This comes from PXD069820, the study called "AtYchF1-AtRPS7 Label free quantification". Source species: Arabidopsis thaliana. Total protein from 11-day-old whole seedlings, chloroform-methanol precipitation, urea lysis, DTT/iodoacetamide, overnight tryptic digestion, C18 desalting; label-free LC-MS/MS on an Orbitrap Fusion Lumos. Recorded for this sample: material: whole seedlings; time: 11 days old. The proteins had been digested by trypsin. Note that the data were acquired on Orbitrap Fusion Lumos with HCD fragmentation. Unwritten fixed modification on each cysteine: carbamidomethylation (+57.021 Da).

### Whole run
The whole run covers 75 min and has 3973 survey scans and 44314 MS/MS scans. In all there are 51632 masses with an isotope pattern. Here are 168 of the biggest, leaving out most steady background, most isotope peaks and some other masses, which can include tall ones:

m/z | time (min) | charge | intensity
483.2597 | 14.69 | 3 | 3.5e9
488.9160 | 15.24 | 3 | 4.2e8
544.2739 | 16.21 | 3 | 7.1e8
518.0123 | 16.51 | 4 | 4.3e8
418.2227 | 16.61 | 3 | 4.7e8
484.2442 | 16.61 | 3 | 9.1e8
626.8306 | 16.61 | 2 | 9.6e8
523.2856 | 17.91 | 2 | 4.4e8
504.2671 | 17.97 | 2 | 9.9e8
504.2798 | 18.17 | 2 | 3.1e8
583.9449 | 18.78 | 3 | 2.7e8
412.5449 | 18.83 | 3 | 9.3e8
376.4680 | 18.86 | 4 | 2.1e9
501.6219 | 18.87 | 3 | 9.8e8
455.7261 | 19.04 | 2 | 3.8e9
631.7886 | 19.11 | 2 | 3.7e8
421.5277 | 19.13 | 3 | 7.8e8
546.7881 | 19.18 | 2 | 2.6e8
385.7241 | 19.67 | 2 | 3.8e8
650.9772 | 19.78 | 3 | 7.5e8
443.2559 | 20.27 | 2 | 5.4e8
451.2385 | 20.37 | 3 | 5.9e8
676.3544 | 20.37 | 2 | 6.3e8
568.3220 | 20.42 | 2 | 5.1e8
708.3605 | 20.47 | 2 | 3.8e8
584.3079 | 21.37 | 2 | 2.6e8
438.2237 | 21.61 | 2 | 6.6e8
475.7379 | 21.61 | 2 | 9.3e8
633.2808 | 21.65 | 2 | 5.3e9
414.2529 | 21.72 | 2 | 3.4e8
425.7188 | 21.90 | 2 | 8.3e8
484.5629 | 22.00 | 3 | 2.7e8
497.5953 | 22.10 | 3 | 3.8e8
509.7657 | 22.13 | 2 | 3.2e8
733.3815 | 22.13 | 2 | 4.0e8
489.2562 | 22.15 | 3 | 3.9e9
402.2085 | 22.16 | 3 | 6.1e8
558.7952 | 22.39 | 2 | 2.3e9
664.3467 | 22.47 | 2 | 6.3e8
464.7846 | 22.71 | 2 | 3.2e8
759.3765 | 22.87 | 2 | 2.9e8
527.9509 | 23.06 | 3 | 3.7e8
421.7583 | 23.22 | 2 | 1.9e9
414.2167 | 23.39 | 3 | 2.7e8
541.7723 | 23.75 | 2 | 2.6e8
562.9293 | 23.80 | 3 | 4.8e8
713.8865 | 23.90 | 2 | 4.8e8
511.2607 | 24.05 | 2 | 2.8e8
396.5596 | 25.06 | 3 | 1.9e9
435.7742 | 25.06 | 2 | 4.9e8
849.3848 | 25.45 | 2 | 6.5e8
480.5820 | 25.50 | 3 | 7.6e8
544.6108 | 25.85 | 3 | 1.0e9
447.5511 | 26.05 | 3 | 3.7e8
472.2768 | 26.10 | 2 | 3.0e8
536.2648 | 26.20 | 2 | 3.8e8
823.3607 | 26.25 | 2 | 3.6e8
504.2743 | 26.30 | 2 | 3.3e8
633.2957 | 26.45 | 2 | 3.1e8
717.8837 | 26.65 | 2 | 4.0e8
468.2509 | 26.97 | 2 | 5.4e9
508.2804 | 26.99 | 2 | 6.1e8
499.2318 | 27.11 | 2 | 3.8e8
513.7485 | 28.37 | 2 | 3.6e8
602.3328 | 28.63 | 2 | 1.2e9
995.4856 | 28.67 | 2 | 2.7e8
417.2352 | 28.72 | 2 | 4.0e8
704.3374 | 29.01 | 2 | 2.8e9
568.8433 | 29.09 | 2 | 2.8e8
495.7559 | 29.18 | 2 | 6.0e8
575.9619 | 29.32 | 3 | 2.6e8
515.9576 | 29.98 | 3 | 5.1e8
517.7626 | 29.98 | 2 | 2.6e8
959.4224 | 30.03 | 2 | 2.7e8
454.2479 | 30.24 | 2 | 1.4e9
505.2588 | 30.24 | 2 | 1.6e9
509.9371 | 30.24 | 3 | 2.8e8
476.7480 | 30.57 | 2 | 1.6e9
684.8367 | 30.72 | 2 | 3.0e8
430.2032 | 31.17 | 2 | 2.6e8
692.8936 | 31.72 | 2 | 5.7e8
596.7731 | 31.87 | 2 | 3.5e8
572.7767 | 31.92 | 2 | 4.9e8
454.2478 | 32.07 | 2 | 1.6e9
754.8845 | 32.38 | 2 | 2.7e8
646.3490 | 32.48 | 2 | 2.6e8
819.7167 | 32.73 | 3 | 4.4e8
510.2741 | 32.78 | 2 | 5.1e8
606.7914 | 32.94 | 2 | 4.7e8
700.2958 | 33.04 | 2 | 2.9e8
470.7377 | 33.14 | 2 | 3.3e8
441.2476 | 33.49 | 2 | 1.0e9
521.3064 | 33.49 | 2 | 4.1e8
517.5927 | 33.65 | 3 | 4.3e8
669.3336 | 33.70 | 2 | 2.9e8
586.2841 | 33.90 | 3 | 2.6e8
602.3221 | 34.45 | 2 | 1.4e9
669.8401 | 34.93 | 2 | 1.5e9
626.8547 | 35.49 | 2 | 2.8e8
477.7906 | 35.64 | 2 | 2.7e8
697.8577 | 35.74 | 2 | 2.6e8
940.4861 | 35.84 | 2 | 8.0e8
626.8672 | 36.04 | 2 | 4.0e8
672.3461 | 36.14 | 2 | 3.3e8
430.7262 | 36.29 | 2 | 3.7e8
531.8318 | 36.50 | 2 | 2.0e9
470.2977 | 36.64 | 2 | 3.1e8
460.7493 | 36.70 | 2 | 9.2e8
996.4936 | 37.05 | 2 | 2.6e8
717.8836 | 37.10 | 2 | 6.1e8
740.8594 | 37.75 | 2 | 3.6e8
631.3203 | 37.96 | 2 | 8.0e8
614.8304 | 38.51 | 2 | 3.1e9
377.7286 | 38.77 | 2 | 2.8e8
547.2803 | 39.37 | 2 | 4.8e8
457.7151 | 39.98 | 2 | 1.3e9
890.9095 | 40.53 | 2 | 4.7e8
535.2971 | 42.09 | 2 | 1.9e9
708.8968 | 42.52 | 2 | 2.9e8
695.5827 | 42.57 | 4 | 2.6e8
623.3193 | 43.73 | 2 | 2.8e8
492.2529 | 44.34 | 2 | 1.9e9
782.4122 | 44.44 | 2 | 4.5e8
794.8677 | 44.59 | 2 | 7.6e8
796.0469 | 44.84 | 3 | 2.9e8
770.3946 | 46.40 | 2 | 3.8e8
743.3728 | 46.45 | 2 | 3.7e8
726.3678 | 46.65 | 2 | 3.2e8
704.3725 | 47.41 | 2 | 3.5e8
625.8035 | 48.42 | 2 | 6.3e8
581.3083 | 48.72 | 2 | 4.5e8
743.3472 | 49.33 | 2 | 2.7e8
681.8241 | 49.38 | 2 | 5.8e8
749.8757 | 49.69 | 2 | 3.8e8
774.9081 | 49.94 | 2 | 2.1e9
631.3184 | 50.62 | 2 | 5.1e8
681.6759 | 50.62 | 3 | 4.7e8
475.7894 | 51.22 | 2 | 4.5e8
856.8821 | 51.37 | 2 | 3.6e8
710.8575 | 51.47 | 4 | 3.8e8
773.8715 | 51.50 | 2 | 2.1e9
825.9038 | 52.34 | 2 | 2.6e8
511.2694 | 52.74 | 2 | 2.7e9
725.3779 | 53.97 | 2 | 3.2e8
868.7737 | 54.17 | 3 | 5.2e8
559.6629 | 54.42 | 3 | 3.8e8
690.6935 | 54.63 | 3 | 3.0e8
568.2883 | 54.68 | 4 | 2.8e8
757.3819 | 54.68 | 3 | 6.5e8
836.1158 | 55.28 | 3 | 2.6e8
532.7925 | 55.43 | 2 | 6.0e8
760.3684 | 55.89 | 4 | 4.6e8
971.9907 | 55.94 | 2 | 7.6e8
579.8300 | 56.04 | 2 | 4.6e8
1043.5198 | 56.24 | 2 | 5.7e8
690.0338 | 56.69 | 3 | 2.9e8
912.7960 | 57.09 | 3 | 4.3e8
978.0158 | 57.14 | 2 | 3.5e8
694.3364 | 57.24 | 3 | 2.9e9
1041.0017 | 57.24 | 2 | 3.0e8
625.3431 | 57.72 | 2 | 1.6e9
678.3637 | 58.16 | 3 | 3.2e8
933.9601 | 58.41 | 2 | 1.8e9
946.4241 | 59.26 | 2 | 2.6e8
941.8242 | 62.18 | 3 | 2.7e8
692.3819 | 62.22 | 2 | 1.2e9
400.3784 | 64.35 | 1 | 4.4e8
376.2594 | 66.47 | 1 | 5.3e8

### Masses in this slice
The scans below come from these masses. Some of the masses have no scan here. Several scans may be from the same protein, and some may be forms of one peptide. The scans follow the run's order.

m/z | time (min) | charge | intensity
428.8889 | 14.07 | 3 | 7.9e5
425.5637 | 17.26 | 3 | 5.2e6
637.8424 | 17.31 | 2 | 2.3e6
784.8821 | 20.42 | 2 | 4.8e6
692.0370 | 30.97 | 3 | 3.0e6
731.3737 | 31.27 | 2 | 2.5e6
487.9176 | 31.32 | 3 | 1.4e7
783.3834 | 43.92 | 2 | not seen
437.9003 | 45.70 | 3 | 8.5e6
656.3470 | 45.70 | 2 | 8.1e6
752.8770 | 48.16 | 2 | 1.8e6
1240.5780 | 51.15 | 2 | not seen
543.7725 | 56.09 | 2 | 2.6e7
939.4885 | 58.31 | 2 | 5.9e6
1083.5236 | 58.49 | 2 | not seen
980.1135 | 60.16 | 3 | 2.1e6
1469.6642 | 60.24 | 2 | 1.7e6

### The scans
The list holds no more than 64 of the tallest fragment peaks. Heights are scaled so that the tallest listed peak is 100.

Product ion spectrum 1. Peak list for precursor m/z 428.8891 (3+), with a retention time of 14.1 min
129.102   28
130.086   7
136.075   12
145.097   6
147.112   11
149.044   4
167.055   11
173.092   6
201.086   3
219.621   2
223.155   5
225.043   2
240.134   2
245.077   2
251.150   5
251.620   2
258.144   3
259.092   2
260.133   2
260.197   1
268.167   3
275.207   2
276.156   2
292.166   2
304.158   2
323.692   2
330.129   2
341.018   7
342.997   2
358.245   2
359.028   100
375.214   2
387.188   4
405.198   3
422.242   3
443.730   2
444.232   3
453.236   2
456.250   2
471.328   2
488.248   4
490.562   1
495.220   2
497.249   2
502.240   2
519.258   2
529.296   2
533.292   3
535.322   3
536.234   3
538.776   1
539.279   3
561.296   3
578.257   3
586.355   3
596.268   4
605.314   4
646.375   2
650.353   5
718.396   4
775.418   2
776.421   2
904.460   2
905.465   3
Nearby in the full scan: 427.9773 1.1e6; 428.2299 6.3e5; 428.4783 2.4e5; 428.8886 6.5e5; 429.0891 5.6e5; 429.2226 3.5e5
Marked peaks: {"129.10": "y1-H2O", "130.09": "y1-NH3", "136.08": "Imm-Y", "147.11": "y1", "268.17": "y4++", "275.21": "y2", "292.17": "b2", "358.25": "y3-CH4SO", "375.21": "y6++", "422.24": "y3", "471.33": "y4-CH4SO", "488.25": "y8-H2O++", "497.25": "y8++", "529.30": "y9-CH4SO++", "535.32": "y4", "536.23": "b4", "561.30": "y9++", "586.36": "y5-CH4SO", "650.35": "y5"}
Peptide call: YKEDVDLM[Oxidation]KK
How sure: 0.99
Other possibilities: n/a
From: Beta-glucosidase 44 (BGLU44, Q9LV33)

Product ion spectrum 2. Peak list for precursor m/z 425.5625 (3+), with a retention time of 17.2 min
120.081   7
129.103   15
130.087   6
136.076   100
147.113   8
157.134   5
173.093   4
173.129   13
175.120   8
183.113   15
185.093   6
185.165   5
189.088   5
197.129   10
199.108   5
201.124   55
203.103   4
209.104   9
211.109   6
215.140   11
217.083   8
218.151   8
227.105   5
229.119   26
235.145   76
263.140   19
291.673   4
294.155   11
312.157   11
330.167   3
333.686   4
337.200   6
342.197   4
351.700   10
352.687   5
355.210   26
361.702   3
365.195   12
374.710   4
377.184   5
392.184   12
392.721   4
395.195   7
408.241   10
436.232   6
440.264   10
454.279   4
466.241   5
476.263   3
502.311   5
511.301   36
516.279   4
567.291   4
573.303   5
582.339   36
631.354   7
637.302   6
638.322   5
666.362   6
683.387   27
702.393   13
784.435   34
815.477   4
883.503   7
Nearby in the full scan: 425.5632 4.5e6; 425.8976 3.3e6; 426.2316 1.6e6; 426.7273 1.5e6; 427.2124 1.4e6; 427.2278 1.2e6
Marked peaks: {"129.10": "y1-H2O", "130.09": "y1-NH3", "136.08": "Imm-Y", "147.11": "y1", "173.09": "TA internal", "185.09": "TT-H2O internal", "201.12": "y2-NH3", "203.10": "TT internal", "209.10": "HA internal", "211.11": "VE-H2O internal", "218.15": "y2", "229.12": "VE internal", "235.15": "a2", "263.14": "b2", "291.67": "y6++", "294.16": "GVH internal", "312.16": "EVT-H2O internal", "330.17": "EVT internal", "333.69": "y7-NH3++", "337.20": "y3-H2O", "342.20": "y7++", "355.21": "y3", "365.20": "AGVH internal", "392.18": "b3", "392.72": "y8++", "454.28": "y4", "511.30": "y5", "582.34": "y6", "666.36": "y7-NH3", "683.39": "y7", "784.44": "y8", "883.50": "y9"}
Peptide call: YVEVTTAGVHAK
How sure: 0.99
Other possibilities: n/a
From: PLAT domain-containing protein 2 (PLAT2, Q9SIE7)

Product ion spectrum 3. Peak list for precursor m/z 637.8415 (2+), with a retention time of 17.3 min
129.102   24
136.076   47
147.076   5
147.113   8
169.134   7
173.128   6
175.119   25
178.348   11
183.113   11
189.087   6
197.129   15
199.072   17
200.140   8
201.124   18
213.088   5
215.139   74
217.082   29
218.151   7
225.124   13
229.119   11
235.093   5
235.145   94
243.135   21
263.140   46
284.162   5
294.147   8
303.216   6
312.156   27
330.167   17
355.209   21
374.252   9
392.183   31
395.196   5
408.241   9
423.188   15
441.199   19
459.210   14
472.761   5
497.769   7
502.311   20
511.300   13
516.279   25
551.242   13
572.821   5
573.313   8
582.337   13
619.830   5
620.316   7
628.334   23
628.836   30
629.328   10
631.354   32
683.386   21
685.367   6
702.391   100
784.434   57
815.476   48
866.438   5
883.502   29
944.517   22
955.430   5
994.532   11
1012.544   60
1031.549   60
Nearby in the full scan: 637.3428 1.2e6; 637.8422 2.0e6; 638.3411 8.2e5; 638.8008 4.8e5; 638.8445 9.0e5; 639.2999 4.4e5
Same neutral mass as scan 2, in a different charge state and at about the same time. Shared peaks include scan 2's y1, y2, y3, y5, y6, y7, y8 and y9.
Marked peaks: {"129.10": "y1-H2O", "136.08": "Imm-Y", "147.11": "y1", "200.14": "y2-H2O", "201.12": "y2-NH3", "218.15": "y2", "235.15": "a2", "263.14": "b2", "355.21": "y3", "392.18": "b3", "497.77": "y10-H2O++", "511.30": "y5", "582.34": "y6", "628.84": "precursor-H2O++", "629.33": "precursor-NH3++", "683.39": "y7", "784.43": "y8", "883.50": "y9", "994.53": "y10-H2O", "1012.54": "y10"}
Peptide call: YVEVTTAGVHAK
How sure: 0.99
Other possibilities: n/a
From: PLAT domain-containing protein 2 (PLAT2, Q9SIE7)
Another precursor seems to contribute: ELSEIAEQAKR (2+, m/z 637.34): y1 175.12, b2 243.14, y2 303.22, b3 330.17, y3 374.25, b4 459.21, y4 502.31, y5 631.35, y6 702.39, y7 815.48, y8 944.52, y9 1031.55

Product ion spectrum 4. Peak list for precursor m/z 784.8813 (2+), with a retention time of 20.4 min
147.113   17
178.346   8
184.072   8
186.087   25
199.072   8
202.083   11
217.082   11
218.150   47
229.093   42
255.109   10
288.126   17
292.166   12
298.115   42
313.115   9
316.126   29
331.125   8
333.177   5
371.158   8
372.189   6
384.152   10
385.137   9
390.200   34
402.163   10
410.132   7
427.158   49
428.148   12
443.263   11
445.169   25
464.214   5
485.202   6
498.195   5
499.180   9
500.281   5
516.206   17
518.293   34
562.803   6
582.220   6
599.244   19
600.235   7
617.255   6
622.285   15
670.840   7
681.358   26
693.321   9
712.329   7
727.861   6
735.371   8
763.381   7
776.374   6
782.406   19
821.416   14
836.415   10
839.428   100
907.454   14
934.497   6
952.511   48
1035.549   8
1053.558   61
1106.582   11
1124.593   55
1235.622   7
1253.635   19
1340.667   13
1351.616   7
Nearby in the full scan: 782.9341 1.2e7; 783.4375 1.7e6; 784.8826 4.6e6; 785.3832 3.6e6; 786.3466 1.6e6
Marked peaks: {"147.11": "y1", "184.07": "NS-H2O internal", "199.07": "SE-H2O internal", "202.08": "NS internal", "217.08": "SE internal", "218.15": "y2", "229.09": "b2", "292.17": "YK internal", "298.12": "b3-H2O", "313.12": "NSE-H2O internal", "316.13": "b3", "331.13": "NSE internal", "333.18": "y3", "372.19": "y4-H2O", "390.20": "y4", "402.16": "NSEA internal", "427.16": "b4-H2O", "445.17": "b4", "464.21": "YKGD internal", "498.20": "b5-H2O", "499.18": "b5-NH3", "500.28": "y5-H2O", "516.21": "b5", "518.29": "y5", "562.80": "y11++", "599.24": "b6-H2O", "617.26": "b6", "670.84": "y13++", "681.36": "y6", "712.33": "b7-H2O", "727.86": "y14++", "776.37": "precursor-NH3++", "782.41": "y7", "821.42": "y8-H2O", "839.43": "y8", "934.50": "y9-H2O", "952.51": "y9", "1035.55": "y10-H2O", "1053.56": "y10", "1106.58": "y11-H2O", "1124.59": "y11", "1235.62": "y12-H2O", "1253.64": "y12", "1340.67": "y13", "1351.62": "b13"}
Peptide call: [Carbamyl]-ANSEATLGTYKGDAK
How sure: 0.85
Other possibilities: n/a
From: Fructose-bisphosphate aldolase 8, cytosolic (FBA8, Q9LF98)

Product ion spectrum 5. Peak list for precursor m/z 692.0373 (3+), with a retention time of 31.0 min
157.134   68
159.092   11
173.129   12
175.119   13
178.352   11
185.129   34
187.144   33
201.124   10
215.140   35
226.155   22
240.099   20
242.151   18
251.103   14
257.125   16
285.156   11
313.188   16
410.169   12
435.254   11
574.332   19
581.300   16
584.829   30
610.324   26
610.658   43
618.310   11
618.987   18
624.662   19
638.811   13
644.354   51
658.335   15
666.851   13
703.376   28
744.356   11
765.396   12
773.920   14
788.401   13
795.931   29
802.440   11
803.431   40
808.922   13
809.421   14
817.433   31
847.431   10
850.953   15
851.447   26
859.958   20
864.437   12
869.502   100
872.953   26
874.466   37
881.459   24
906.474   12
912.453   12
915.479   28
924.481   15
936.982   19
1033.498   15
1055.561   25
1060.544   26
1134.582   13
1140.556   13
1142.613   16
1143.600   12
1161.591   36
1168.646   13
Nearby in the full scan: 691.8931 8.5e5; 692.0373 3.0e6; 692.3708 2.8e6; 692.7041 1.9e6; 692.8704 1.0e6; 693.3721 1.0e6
Marked peaks: {"157.13": "a2", "159.09": "Imm-W", "185.13": "b2", "313.19": "b3", "581.30": "y10++", "618.31": "y5", "658.34": "y11-NH3++", "666.85": "y11++", "765.40": "y13-NH3++", "773.92": "y13++", "803.43": "y7", "808.92": "y14-NH3++", "809.42": "y14-NH3++ isotope", "817.43": "y14++", "872.95": "y15-NH3++", "874.47": "y8", "881.46": "y15++", "936.98": "y16-NH3++", "1060.54": "y9", "1161.59": "y10"}
Peptide call: ALQQSTLK[Carbamyl]TWAGKEENVK
How sure: 0.90
Other possibilities: n/a
From: Fructose-bisphosphate aldolase 8, cytosolic (FBA8, Q9LF98)

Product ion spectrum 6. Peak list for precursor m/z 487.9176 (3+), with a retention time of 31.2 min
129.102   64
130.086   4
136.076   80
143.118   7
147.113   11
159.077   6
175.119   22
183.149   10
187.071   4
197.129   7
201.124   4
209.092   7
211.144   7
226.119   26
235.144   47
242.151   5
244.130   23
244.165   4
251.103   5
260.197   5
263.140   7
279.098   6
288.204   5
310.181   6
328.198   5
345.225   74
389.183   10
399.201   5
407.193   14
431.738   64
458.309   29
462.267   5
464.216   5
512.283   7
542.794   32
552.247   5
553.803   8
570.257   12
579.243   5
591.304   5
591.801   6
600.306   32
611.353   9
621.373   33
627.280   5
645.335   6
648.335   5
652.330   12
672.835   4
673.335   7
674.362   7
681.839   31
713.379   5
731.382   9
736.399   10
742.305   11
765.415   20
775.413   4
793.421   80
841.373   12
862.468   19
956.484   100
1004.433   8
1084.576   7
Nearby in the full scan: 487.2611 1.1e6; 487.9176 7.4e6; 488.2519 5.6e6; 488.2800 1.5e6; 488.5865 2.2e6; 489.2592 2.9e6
Marked peaks: {"136.08": "Imm-Y", "175.12": "y1", "235.14": "a2", "244.13": "DK internal", "251.10": "YD-CO internal", "263.14": "b2", "279.10": "YD internal", "288.20": "y2", "328.20": "y3-NH3", "345.23": "y3", "407.19": "YDK internal", "458.31": "y4", "464.22": "DKYG internal", "542.79": "y9++", "570.26": "YDKY internal", "591.30": "y10-H2O++", "591.80": "y10-H2O++ isotope", "600.31": "y10++", "621.37": "y5", "672.84": "y11-H2O++", "673.34": "y11-H2O++ isotope", "681.84": "y11++", "736.40": "y6", "775.41": "y7-H2O", "793.42": "y7", "841.37": "b7", "956.48": "y8", "1004.43": "b8", "1084.58": "y9"}
Peptide call: VYDKYGDYIGIR
How sure: 0.99
Other possibilities: n/a
From: PLAT domain-containing protein 2 (PLAT2, Q9SIE7)

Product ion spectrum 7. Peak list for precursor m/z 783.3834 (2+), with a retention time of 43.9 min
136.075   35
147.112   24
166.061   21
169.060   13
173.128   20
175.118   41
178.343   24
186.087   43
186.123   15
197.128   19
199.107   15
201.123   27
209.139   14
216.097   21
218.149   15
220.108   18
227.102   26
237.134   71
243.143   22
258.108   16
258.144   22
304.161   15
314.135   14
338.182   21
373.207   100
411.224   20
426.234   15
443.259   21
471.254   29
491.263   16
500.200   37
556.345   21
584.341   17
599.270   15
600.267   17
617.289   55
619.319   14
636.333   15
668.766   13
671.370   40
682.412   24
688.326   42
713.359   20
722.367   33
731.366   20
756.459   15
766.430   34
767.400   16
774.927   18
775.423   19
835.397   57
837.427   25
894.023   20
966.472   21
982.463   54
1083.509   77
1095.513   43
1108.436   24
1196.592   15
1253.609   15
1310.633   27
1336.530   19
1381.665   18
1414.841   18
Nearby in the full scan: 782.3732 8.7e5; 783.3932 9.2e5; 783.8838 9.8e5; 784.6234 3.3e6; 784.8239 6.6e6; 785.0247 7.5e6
Marked peaks: {"147.11": "y1", "201.12": "y2-NH3", "218.15": "y2", "258.14": "b3", "443.26": "a5", "471.25": "b5", "491.26": "y4", "619.32": "y5", "837.43": "y7", "966.47": "y8", "1095.51": "y9"}
Peptide call: VGTNVEEAFQCIAK
How sure: 0.90
Other possibilities: n/a
From: Ras-related protein RABG3f (RABG3F, Q9LS94)
Another precursor seems to contribute: GQAGGLTFFAPSEER (2+, m/z 783.88): y1 175.12, b2 186.09, y2 304.16, y5 617.29, y6 688.33, y7 835.40, y8 982.46, y9 1083.51, y10 1196.59, y11 1253.61, y12 1310.63, y13 1381.67

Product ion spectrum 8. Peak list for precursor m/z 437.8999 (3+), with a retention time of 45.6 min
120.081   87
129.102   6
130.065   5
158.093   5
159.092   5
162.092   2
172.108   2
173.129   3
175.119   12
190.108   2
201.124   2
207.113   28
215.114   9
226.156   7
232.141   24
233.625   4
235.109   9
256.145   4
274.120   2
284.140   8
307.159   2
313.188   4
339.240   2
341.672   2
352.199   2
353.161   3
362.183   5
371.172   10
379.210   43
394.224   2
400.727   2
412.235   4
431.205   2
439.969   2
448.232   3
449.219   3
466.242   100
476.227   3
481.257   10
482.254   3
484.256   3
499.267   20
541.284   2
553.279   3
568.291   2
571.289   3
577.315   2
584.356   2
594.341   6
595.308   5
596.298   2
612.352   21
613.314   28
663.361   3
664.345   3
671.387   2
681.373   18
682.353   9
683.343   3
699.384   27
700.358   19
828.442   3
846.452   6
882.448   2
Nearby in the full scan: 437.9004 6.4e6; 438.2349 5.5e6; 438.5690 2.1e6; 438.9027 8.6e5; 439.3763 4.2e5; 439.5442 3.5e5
Marked peaks: {"120.08": "Imm-F", "158.09": "y1-NH3", "159.09": "Imm-W", "173.13": "SL-CO internal", "175.12": "y1", "190.11": "y3++", "201.12": "SL internal", "207.11": "SF-CO internal", "215.11": "y2-NH3", "226.16": "b2", "232.14": "y2", "233.63": "y4++", "235.11": "SF internal", "256.15": "PW-CO internal", "274.12": "WS internal", "284.14": "PW internal", "307.16": "y5++", "341.67": "y6-H2O++", "353.16": "PWS-H2O internal", "362.18": "y3-NH3", "371.17": "PWS internal", "379.21": "y3", "394.22": "b3-H2O", "412.24": "b3", "448.23": "y4-H2O", "449.22": "y4-NH3", "466.24": "y4", "481.26": "b4-H2O", "484.26": "PWSL internal", "499.27": "b4", "571.29": "PWSLS internal", "584.36": "a5", "594.34": "b5-H2O", "612.35": "b5", "613.31": "y5", "671.39": "a6", "681.37": "b6-H2O", "682.35": "b6-NH3", "699.38": "b6", "828.44": "b7-H2O", "846.45": "b7", "882.45": "y8-H2O"}
Peptide call: KPWSLSFSFGR
How sure: 0.99
Other possibilities: n/a
From: Fructose-bisphosphate aldolase 8, cytosolic (FBA8, Q9LF98) (or a close relative)

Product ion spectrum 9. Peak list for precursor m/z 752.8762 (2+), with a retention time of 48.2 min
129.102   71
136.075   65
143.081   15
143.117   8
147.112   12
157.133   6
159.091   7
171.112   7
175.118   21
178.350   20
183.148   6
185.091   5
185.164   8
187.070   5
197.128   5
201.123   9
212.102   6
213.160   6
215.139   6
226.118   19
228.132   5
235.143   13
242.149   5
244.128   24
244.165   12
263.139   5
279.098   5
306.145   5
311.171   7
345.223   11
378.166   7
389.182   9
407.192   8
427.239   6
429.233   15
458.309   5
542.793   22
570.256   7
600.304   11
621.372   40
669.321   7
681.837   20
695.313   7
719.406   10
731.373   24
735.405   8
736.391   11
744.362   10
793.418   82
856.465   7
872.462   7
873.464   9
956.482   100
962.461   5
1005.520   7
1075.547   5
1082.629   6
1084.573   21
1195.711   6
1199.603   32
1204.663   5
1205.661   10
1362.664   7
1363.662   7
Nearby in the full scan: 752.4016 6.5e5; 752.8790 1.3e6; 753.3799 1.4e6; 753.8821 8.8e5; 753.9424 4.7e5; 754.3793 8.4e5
Relative to scan 6, this peptide measures about 43.01 Da heavier. The peaks in common include scan 6's y5, y6, y7, y8, y9, y9++, y10++ and y11++. Shifted by that mass: scan 6's b2 to 306.15.
Marked peaks: {"136.08": "Imm-Y", "143.08": "b1", "143.12": "IG-CO internal", "171.11": "IG internal", "175.12": "y1", "244.13": "DK internal", "279.10": "YD internal", "306.15": "b2", "345.22": "y3", "407.19": "YDK internal", "458.31": "y4", "542.79": "y9++", "570.26": "YDKY internal", "600.30": "y10++", "621.37": "y5", "681.84": "y11++", "736.39": "y6", "744.36": "precursor-NH3++", "793.42": "y7", "956.48": "y8", "1084.57": "y9", "1199.60": "y10", "1362.66": "y11", "1363.66": "y11 isotope"}
Peptide call: [Carbamyl]-VYDKYGDYIGIR
How sure: 0.90
Other possibilities: n/a
From: PLAT domain-containing protein 2 (PLAT2, Q9SIE7)

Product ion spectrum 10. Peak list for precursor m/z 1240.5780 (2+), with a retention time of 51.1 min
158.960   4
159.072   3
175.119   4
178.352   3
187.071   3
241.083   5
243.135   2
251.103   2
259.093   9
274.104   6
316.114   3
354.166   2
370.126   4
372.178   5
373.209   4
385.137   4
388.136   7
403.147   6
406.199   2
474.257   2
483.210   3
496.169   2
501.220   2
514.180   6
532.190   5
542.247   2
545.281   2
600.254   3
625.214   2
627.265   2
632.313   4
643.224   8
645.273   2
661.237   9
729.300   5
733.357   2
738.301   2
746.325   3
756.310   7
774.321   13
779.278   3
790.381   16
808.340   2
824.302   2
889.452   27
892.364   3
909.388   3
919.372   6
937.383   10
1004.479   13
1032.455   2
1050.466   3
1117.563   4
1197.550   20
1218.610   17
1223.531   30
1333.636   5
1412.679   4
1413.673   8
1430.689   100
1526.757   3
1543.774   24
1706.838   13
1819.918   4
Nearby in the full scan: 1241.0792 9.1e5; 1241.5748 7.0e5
Marked peaks: {"175.12": "y1", "187.07": "GE internal", "241.08": "EE-H2O internal", "243.14": "EL internal", "259.09": "EE internal", "274.10": "b3", "316.11": "GEE internal", "354.17": "EEL-H2O internal", "370.13": "EEE-H2O internal", "372.18": "EEL internal", "385.14": "b4-H2O", "388.14": "EEE internal", "403.15": "b4", "406.20": "ELY internal", "501.22": "EEEL internal", "514.18": "b5-H2O", "532.19": "b5", "542.25": "PDTID internal", "545.28": "y4", "632.31": "y5", "643.22": "b6-H2O", "661.24": "b6", "733.36": "y6", "746.33": "a7", "756.31": "b7-H2O", "774.32": "b7", "790.38": "y7", "889.45": "y8", "909.39": "a8", "919.37": "b8-H2O", "937.38": "b8", "1004.48": "y9", "1032.46": "b9-H2O", "1050.47": "b9", "1117.56": "y10", "1218.61": "y11", "1333.64": "y12", "1412.68": "y13-H2O", "1413.67": "y13-NH3", "1430.69": "y13", "1526.76": "y14-NH3", "1543.77": "y14", "1706.84": "y15", "1819.92": "y16"}
Peptide call: SGEEEELYLPDTIDVGTSNQQR
How sure: 0.99
Other possibilities: n/a
From: Ras-related protein RABG3f (RABG3F, Q9LS94)

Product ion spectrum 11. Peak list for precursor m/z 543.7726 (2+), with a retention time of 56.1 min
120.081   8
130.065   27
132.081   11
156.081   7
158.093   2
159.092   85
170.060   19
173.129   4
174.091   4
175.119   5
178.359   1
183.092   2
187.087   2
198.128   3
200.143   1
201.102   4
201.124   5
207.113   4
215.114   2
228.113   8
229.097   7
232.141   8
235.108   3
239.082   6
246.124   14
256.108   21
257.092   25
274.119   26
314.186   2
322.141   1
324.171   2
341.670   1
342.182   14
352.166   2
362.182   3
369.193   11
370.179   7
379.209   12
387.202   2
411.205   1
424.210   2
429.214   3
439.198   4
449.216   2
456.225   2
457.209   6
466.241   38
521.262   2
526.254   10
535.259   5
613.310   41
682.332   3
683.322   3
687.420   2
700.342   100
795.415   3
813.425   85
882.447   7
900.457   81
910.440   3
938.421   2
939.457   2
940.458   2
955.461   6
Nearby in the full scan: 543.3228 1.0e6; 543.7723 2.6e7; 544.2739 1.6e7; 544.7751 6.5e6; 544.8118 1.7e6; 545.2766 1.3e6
Against scan 8, the neutral mass is about 225.15 Da lighter. The peaks in common include that scan's y1, y2, y3, y4 and y5. Shifted by that mass: scan 8's b4 to 274.12 (b2 here), b5 to 387.20 (b3 here).
Marked peaks: {"120.08": "Imm-F", "158.09": "y1-NH3", "159.09": "Imm-W", "173.13": "SL-CO internal", "175.12": "y1", "201.12": "SL internal", "207.11": "SF-CO internal", "215.11": "y2-NH3", "232.14": "y2", "235.11": "SF internal", "246.12": "a2", "256.11": "b2-H2O", "274.12": "b2", "322.14": "SFS internal", "341.67": "y6-H2O++", "362.18": "y3-NH3", "369.19": "b3-H2O", "379.21": "y3", "387.20": "b3", "439.20": "FSFG internal", "449.22": "y4-NH3", "456.23": "b4-H2O", "466.24": "y4", "535.26": "precursor-NH3++", "613.31": "y5", "682.33": "y6-H2O", "700.34": "y6", "795.42": "y7-H2O", "813.43": "y7", "882.45": "y8-H2O", "900.46": "y8"}
Peptide call: WSLSFSFGR
How sure: 0.99
Other possibilities: n/a
From: Fructose-bisphosphate aldolase 8, cytosolic (FBA8, Q9LF98) (or a close relative)

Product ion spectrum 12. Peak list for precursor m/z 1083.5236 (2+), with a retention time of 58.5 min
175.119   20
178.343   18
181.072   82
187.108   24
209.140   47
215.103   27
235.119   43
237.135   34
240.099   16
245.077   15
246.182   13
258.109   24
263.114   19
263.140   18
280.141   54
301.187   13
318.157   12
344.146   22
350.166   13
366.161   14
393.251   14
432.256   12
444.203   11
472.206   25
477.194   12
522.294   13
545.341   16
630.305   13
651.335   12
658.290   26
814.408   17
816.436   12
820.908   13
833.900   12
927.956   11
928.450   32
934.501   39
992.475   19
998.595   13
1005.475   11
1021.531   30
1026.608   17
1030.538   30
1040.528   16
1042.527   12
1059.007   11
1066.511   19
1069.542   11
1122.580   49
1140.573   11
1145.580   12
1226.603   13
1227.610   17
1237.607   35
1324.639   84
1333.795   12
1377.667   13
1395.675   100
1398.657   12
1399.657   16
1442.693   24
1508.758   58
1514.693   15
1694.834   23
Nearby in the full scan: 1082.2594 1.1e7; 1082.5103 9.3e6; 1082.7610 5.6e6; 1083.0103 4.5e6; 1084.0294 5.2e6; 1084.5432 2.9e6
Marked peaks: {"175.12": "y1", "187.11": "a2", "215.10": "b2", "240.10": "EQ-H2O internal", "258.11": "EQ internal", "344.15": "b3", "432.26": "y4", "472.21": "b4", "545.34": "y5", "658.29": "b5", "934.50": "y8", "1021.53": "y9", "1122.58": "y10", "1237.61": "y11", "1324.64": "y12", "1377.67": "y13-H2O", "1395.68": "y13", "1508.76": "y14", "1694.83": "y15"}
Peptide call: DVEQWLASDTSPYELSAVR
How sure: 0.99
Other possibilities: n/a
From: PLAT domain-containing protein 2 (PLAT2, Q9SIE7)

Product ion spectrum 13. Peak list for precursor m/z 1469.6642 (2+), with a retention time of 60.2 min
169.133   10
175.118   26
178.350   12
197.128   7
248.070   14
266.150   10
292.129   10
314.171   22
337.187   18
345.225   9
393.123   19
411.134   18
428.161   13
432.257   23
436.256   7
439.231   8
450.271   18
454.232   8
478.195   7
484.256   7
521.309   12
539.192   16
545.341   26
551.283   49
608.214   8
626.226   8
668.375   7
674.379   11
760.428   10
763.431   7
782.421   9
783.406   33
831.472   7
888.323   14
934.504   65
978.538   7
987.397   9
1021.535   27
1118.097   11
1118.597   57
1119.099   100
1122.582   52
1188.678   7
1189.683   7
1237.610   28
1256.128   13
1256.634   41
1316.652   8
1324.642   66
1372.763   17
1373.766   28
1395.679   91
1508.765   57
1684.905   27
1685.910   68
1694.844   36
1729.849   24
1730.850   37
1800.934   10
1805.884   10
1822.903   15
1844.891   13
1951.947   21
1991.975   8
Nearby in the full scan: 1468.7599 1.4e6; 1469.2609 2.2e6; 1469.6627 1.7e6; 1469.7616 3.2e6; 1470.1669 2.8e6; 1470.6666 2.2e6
Relative to scan 12, this peptide measures about 772.28 Da heavier. The peaks in common include that scan's y8, y9, y10, y11, y12, y13, y14 and y15. Moved by the same mass: that scan's b2 to 987.40 (b8 here).
Marked peaks: {"175.12": "y1", "248.07": "b2", "292.13": "YQ internal", "345.23": "y3", "393.12": "b3-H2O", "411.13": "b3", "432.26": "y4", "478.20": "QSFD internal", "539.19": "b4", "545.34": "y5", "608.21": "b5-H2O", "626.23": "b5", "674.38": "y6", "888.32": "b7", "934.50": "y8", "987.40": "b8", "1021.54": "y9", "1122.58": "y10", "1237.61": "y11", "1324.64": "y12", "1395.68": "y13", "1508.77": "y14", "1694.84": "y15", "1805.88": "y16-NH3", "1822.90": "y16", "1951.95": "y17"}
Peptide call: CSYQSFDVEQWLASDTSPYELSAVR
How sure: 0.99
Other possibilities: n/a
From: PLAT domain-containing protein 2 (PLAT2, Q9SIE7)
Another precursor seems to contribute: EAPVGFTPPQLDPNTPSPIFAGSTGGLLR (2+, m/z 1468.76): b5 454.23, y8 760.43, y9 831.47, y10 978.54, y12 1188.68, y14 1372.76, y17 1684.91

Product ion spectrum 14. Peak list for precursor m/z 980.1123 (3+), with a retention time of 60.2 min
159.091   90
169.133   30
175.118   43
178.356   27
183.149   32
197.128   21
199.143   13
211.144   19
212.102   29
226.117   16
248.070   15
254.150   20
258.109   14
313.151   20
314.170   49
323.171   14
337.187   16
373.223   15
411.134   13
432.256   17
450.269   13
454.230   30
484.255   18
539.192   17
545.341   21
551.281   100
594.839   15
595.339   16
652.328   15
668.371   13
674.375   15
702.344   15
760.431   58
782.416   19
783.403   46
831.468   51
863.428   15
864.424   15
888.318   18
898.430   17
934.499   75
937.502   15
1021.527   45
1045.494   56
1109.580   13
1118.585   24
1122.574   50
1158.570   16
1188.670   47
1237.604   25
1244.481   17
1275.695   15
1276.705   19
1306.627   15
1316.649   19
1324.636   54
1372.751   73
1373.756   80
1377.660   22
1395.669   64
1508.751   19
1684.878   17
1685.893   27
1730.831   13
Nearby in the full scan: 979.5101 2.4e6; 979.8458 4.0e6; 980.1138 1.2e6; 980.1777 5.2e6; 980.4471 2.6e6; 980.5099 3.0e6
Same neutral mass as scan 13, in a different charge state and at about the same time. Shared peaks include scan 13's y6, y8, y9, y10, y11, y12, y13 and y14.
Marked peaks: {"159.09": "Imm-W", "175.12": "y1", "248.07": "b2", "411.13": "b3", "432.26": "y4", "539.19": "b4", "545.34": "y5", "674.38": "y6", "888.32": "b7", "934.50": "y8", "1021.53": "y9", "1122.57": "y10", "1237.60": "y11", "1244.48": "b10", "1306.63": "y12-H2O", "1324.64": "y12", "1377.66": "y13-H2O", "1395.67": "y13", "1508.75": "y14"}
Peptide call: CSYQSFDVEQWLASDTSPYELSAVR
How sure: 0.99
Other possibilities: n/a
From: PLAT domain-containing protein 2 (PLAT2, Q9SIE7)
Another precursor seems to contribute: EAPVGFTPPQLDPNTPSPIFAGSTGGLLR (3+, m/z 979.51): b5 454.23, b7 702.34, y8 760.43, y9 831.47, y12 1188.67, y13 1275.70, y14 1372.75

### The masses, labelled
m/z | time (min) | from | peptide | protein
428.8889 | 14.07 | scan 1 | YKEDVDLM[Oxidation]KK | BGLU44
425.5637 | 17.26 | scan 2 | YVEVTTAGVHAK | PLAT2
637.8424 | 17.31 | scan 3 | YVEVTTAGVHAK | PLAT2
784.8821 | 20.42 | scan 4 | [Carbamyl]-ANSEATLGTYKGDAK | FBA8
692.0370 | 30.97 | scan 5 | ALQQSTLK[Carbamyl]TWAGKEENVK | FBA8
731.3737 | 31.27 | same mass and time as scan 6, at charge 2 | VYDKYGDYIGIR | PLAT2
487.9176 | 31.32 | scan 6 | VYDKYGDYIGIR | PLAT2
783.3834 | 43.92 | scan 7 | VGTNVEEAFQCIAK | RABG3F
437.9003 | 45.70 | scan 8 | KPWSLSFSFGR | FBA8 (or a close relative)
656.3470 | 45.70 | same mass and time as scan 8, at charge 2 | KPWSLSFSFGR | FBA8 (or a close relative)
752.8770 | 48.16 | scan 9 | [Carbamyl]-VYDKYGDYIGIR | PLAT2
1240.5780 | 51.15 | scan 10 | SGEEEELYLPDTIDVGTSNQQR | RABG3F
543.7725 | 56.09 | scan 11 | WSLSFSFGR | FBA8 (or a close relative)
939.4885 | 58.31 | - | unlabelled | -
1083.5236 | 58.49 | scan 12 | DVEQWLASDTSPYELSAVR | PLAT2
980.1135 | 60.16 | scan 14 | CSYQSFDVEQWLASDTSPYELSAVR | PLAT2
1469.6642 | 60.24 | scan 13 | CSYQSFDVEQWLASDTSPYELSAVR | PLAT2

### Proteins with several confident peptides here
- Scans 2, 3, 6, 9, 12, 13 and 14: 4 peptides of PLAT domain-containing protein 2 (PLAT2, Q9SIE7). These scans cover residues 55-66 and 121-157 of its 183 residues.
- Scans 4, 5, 8 and 11: 4 peptides of Fructose-bisphosphate aldolase 8, cytosolic (FBA8, Q9LF98). These scans cover residues 288-316 and 328-342 of its 358 residues. 2 of the peptides could also come from a close relative.
- Scans 7 and 10: 2 peptides of Ras-related protein RABG3f (RABG3F, Q9LS94). These scans cover residues 161-174 and 179-200 of its 206 residues.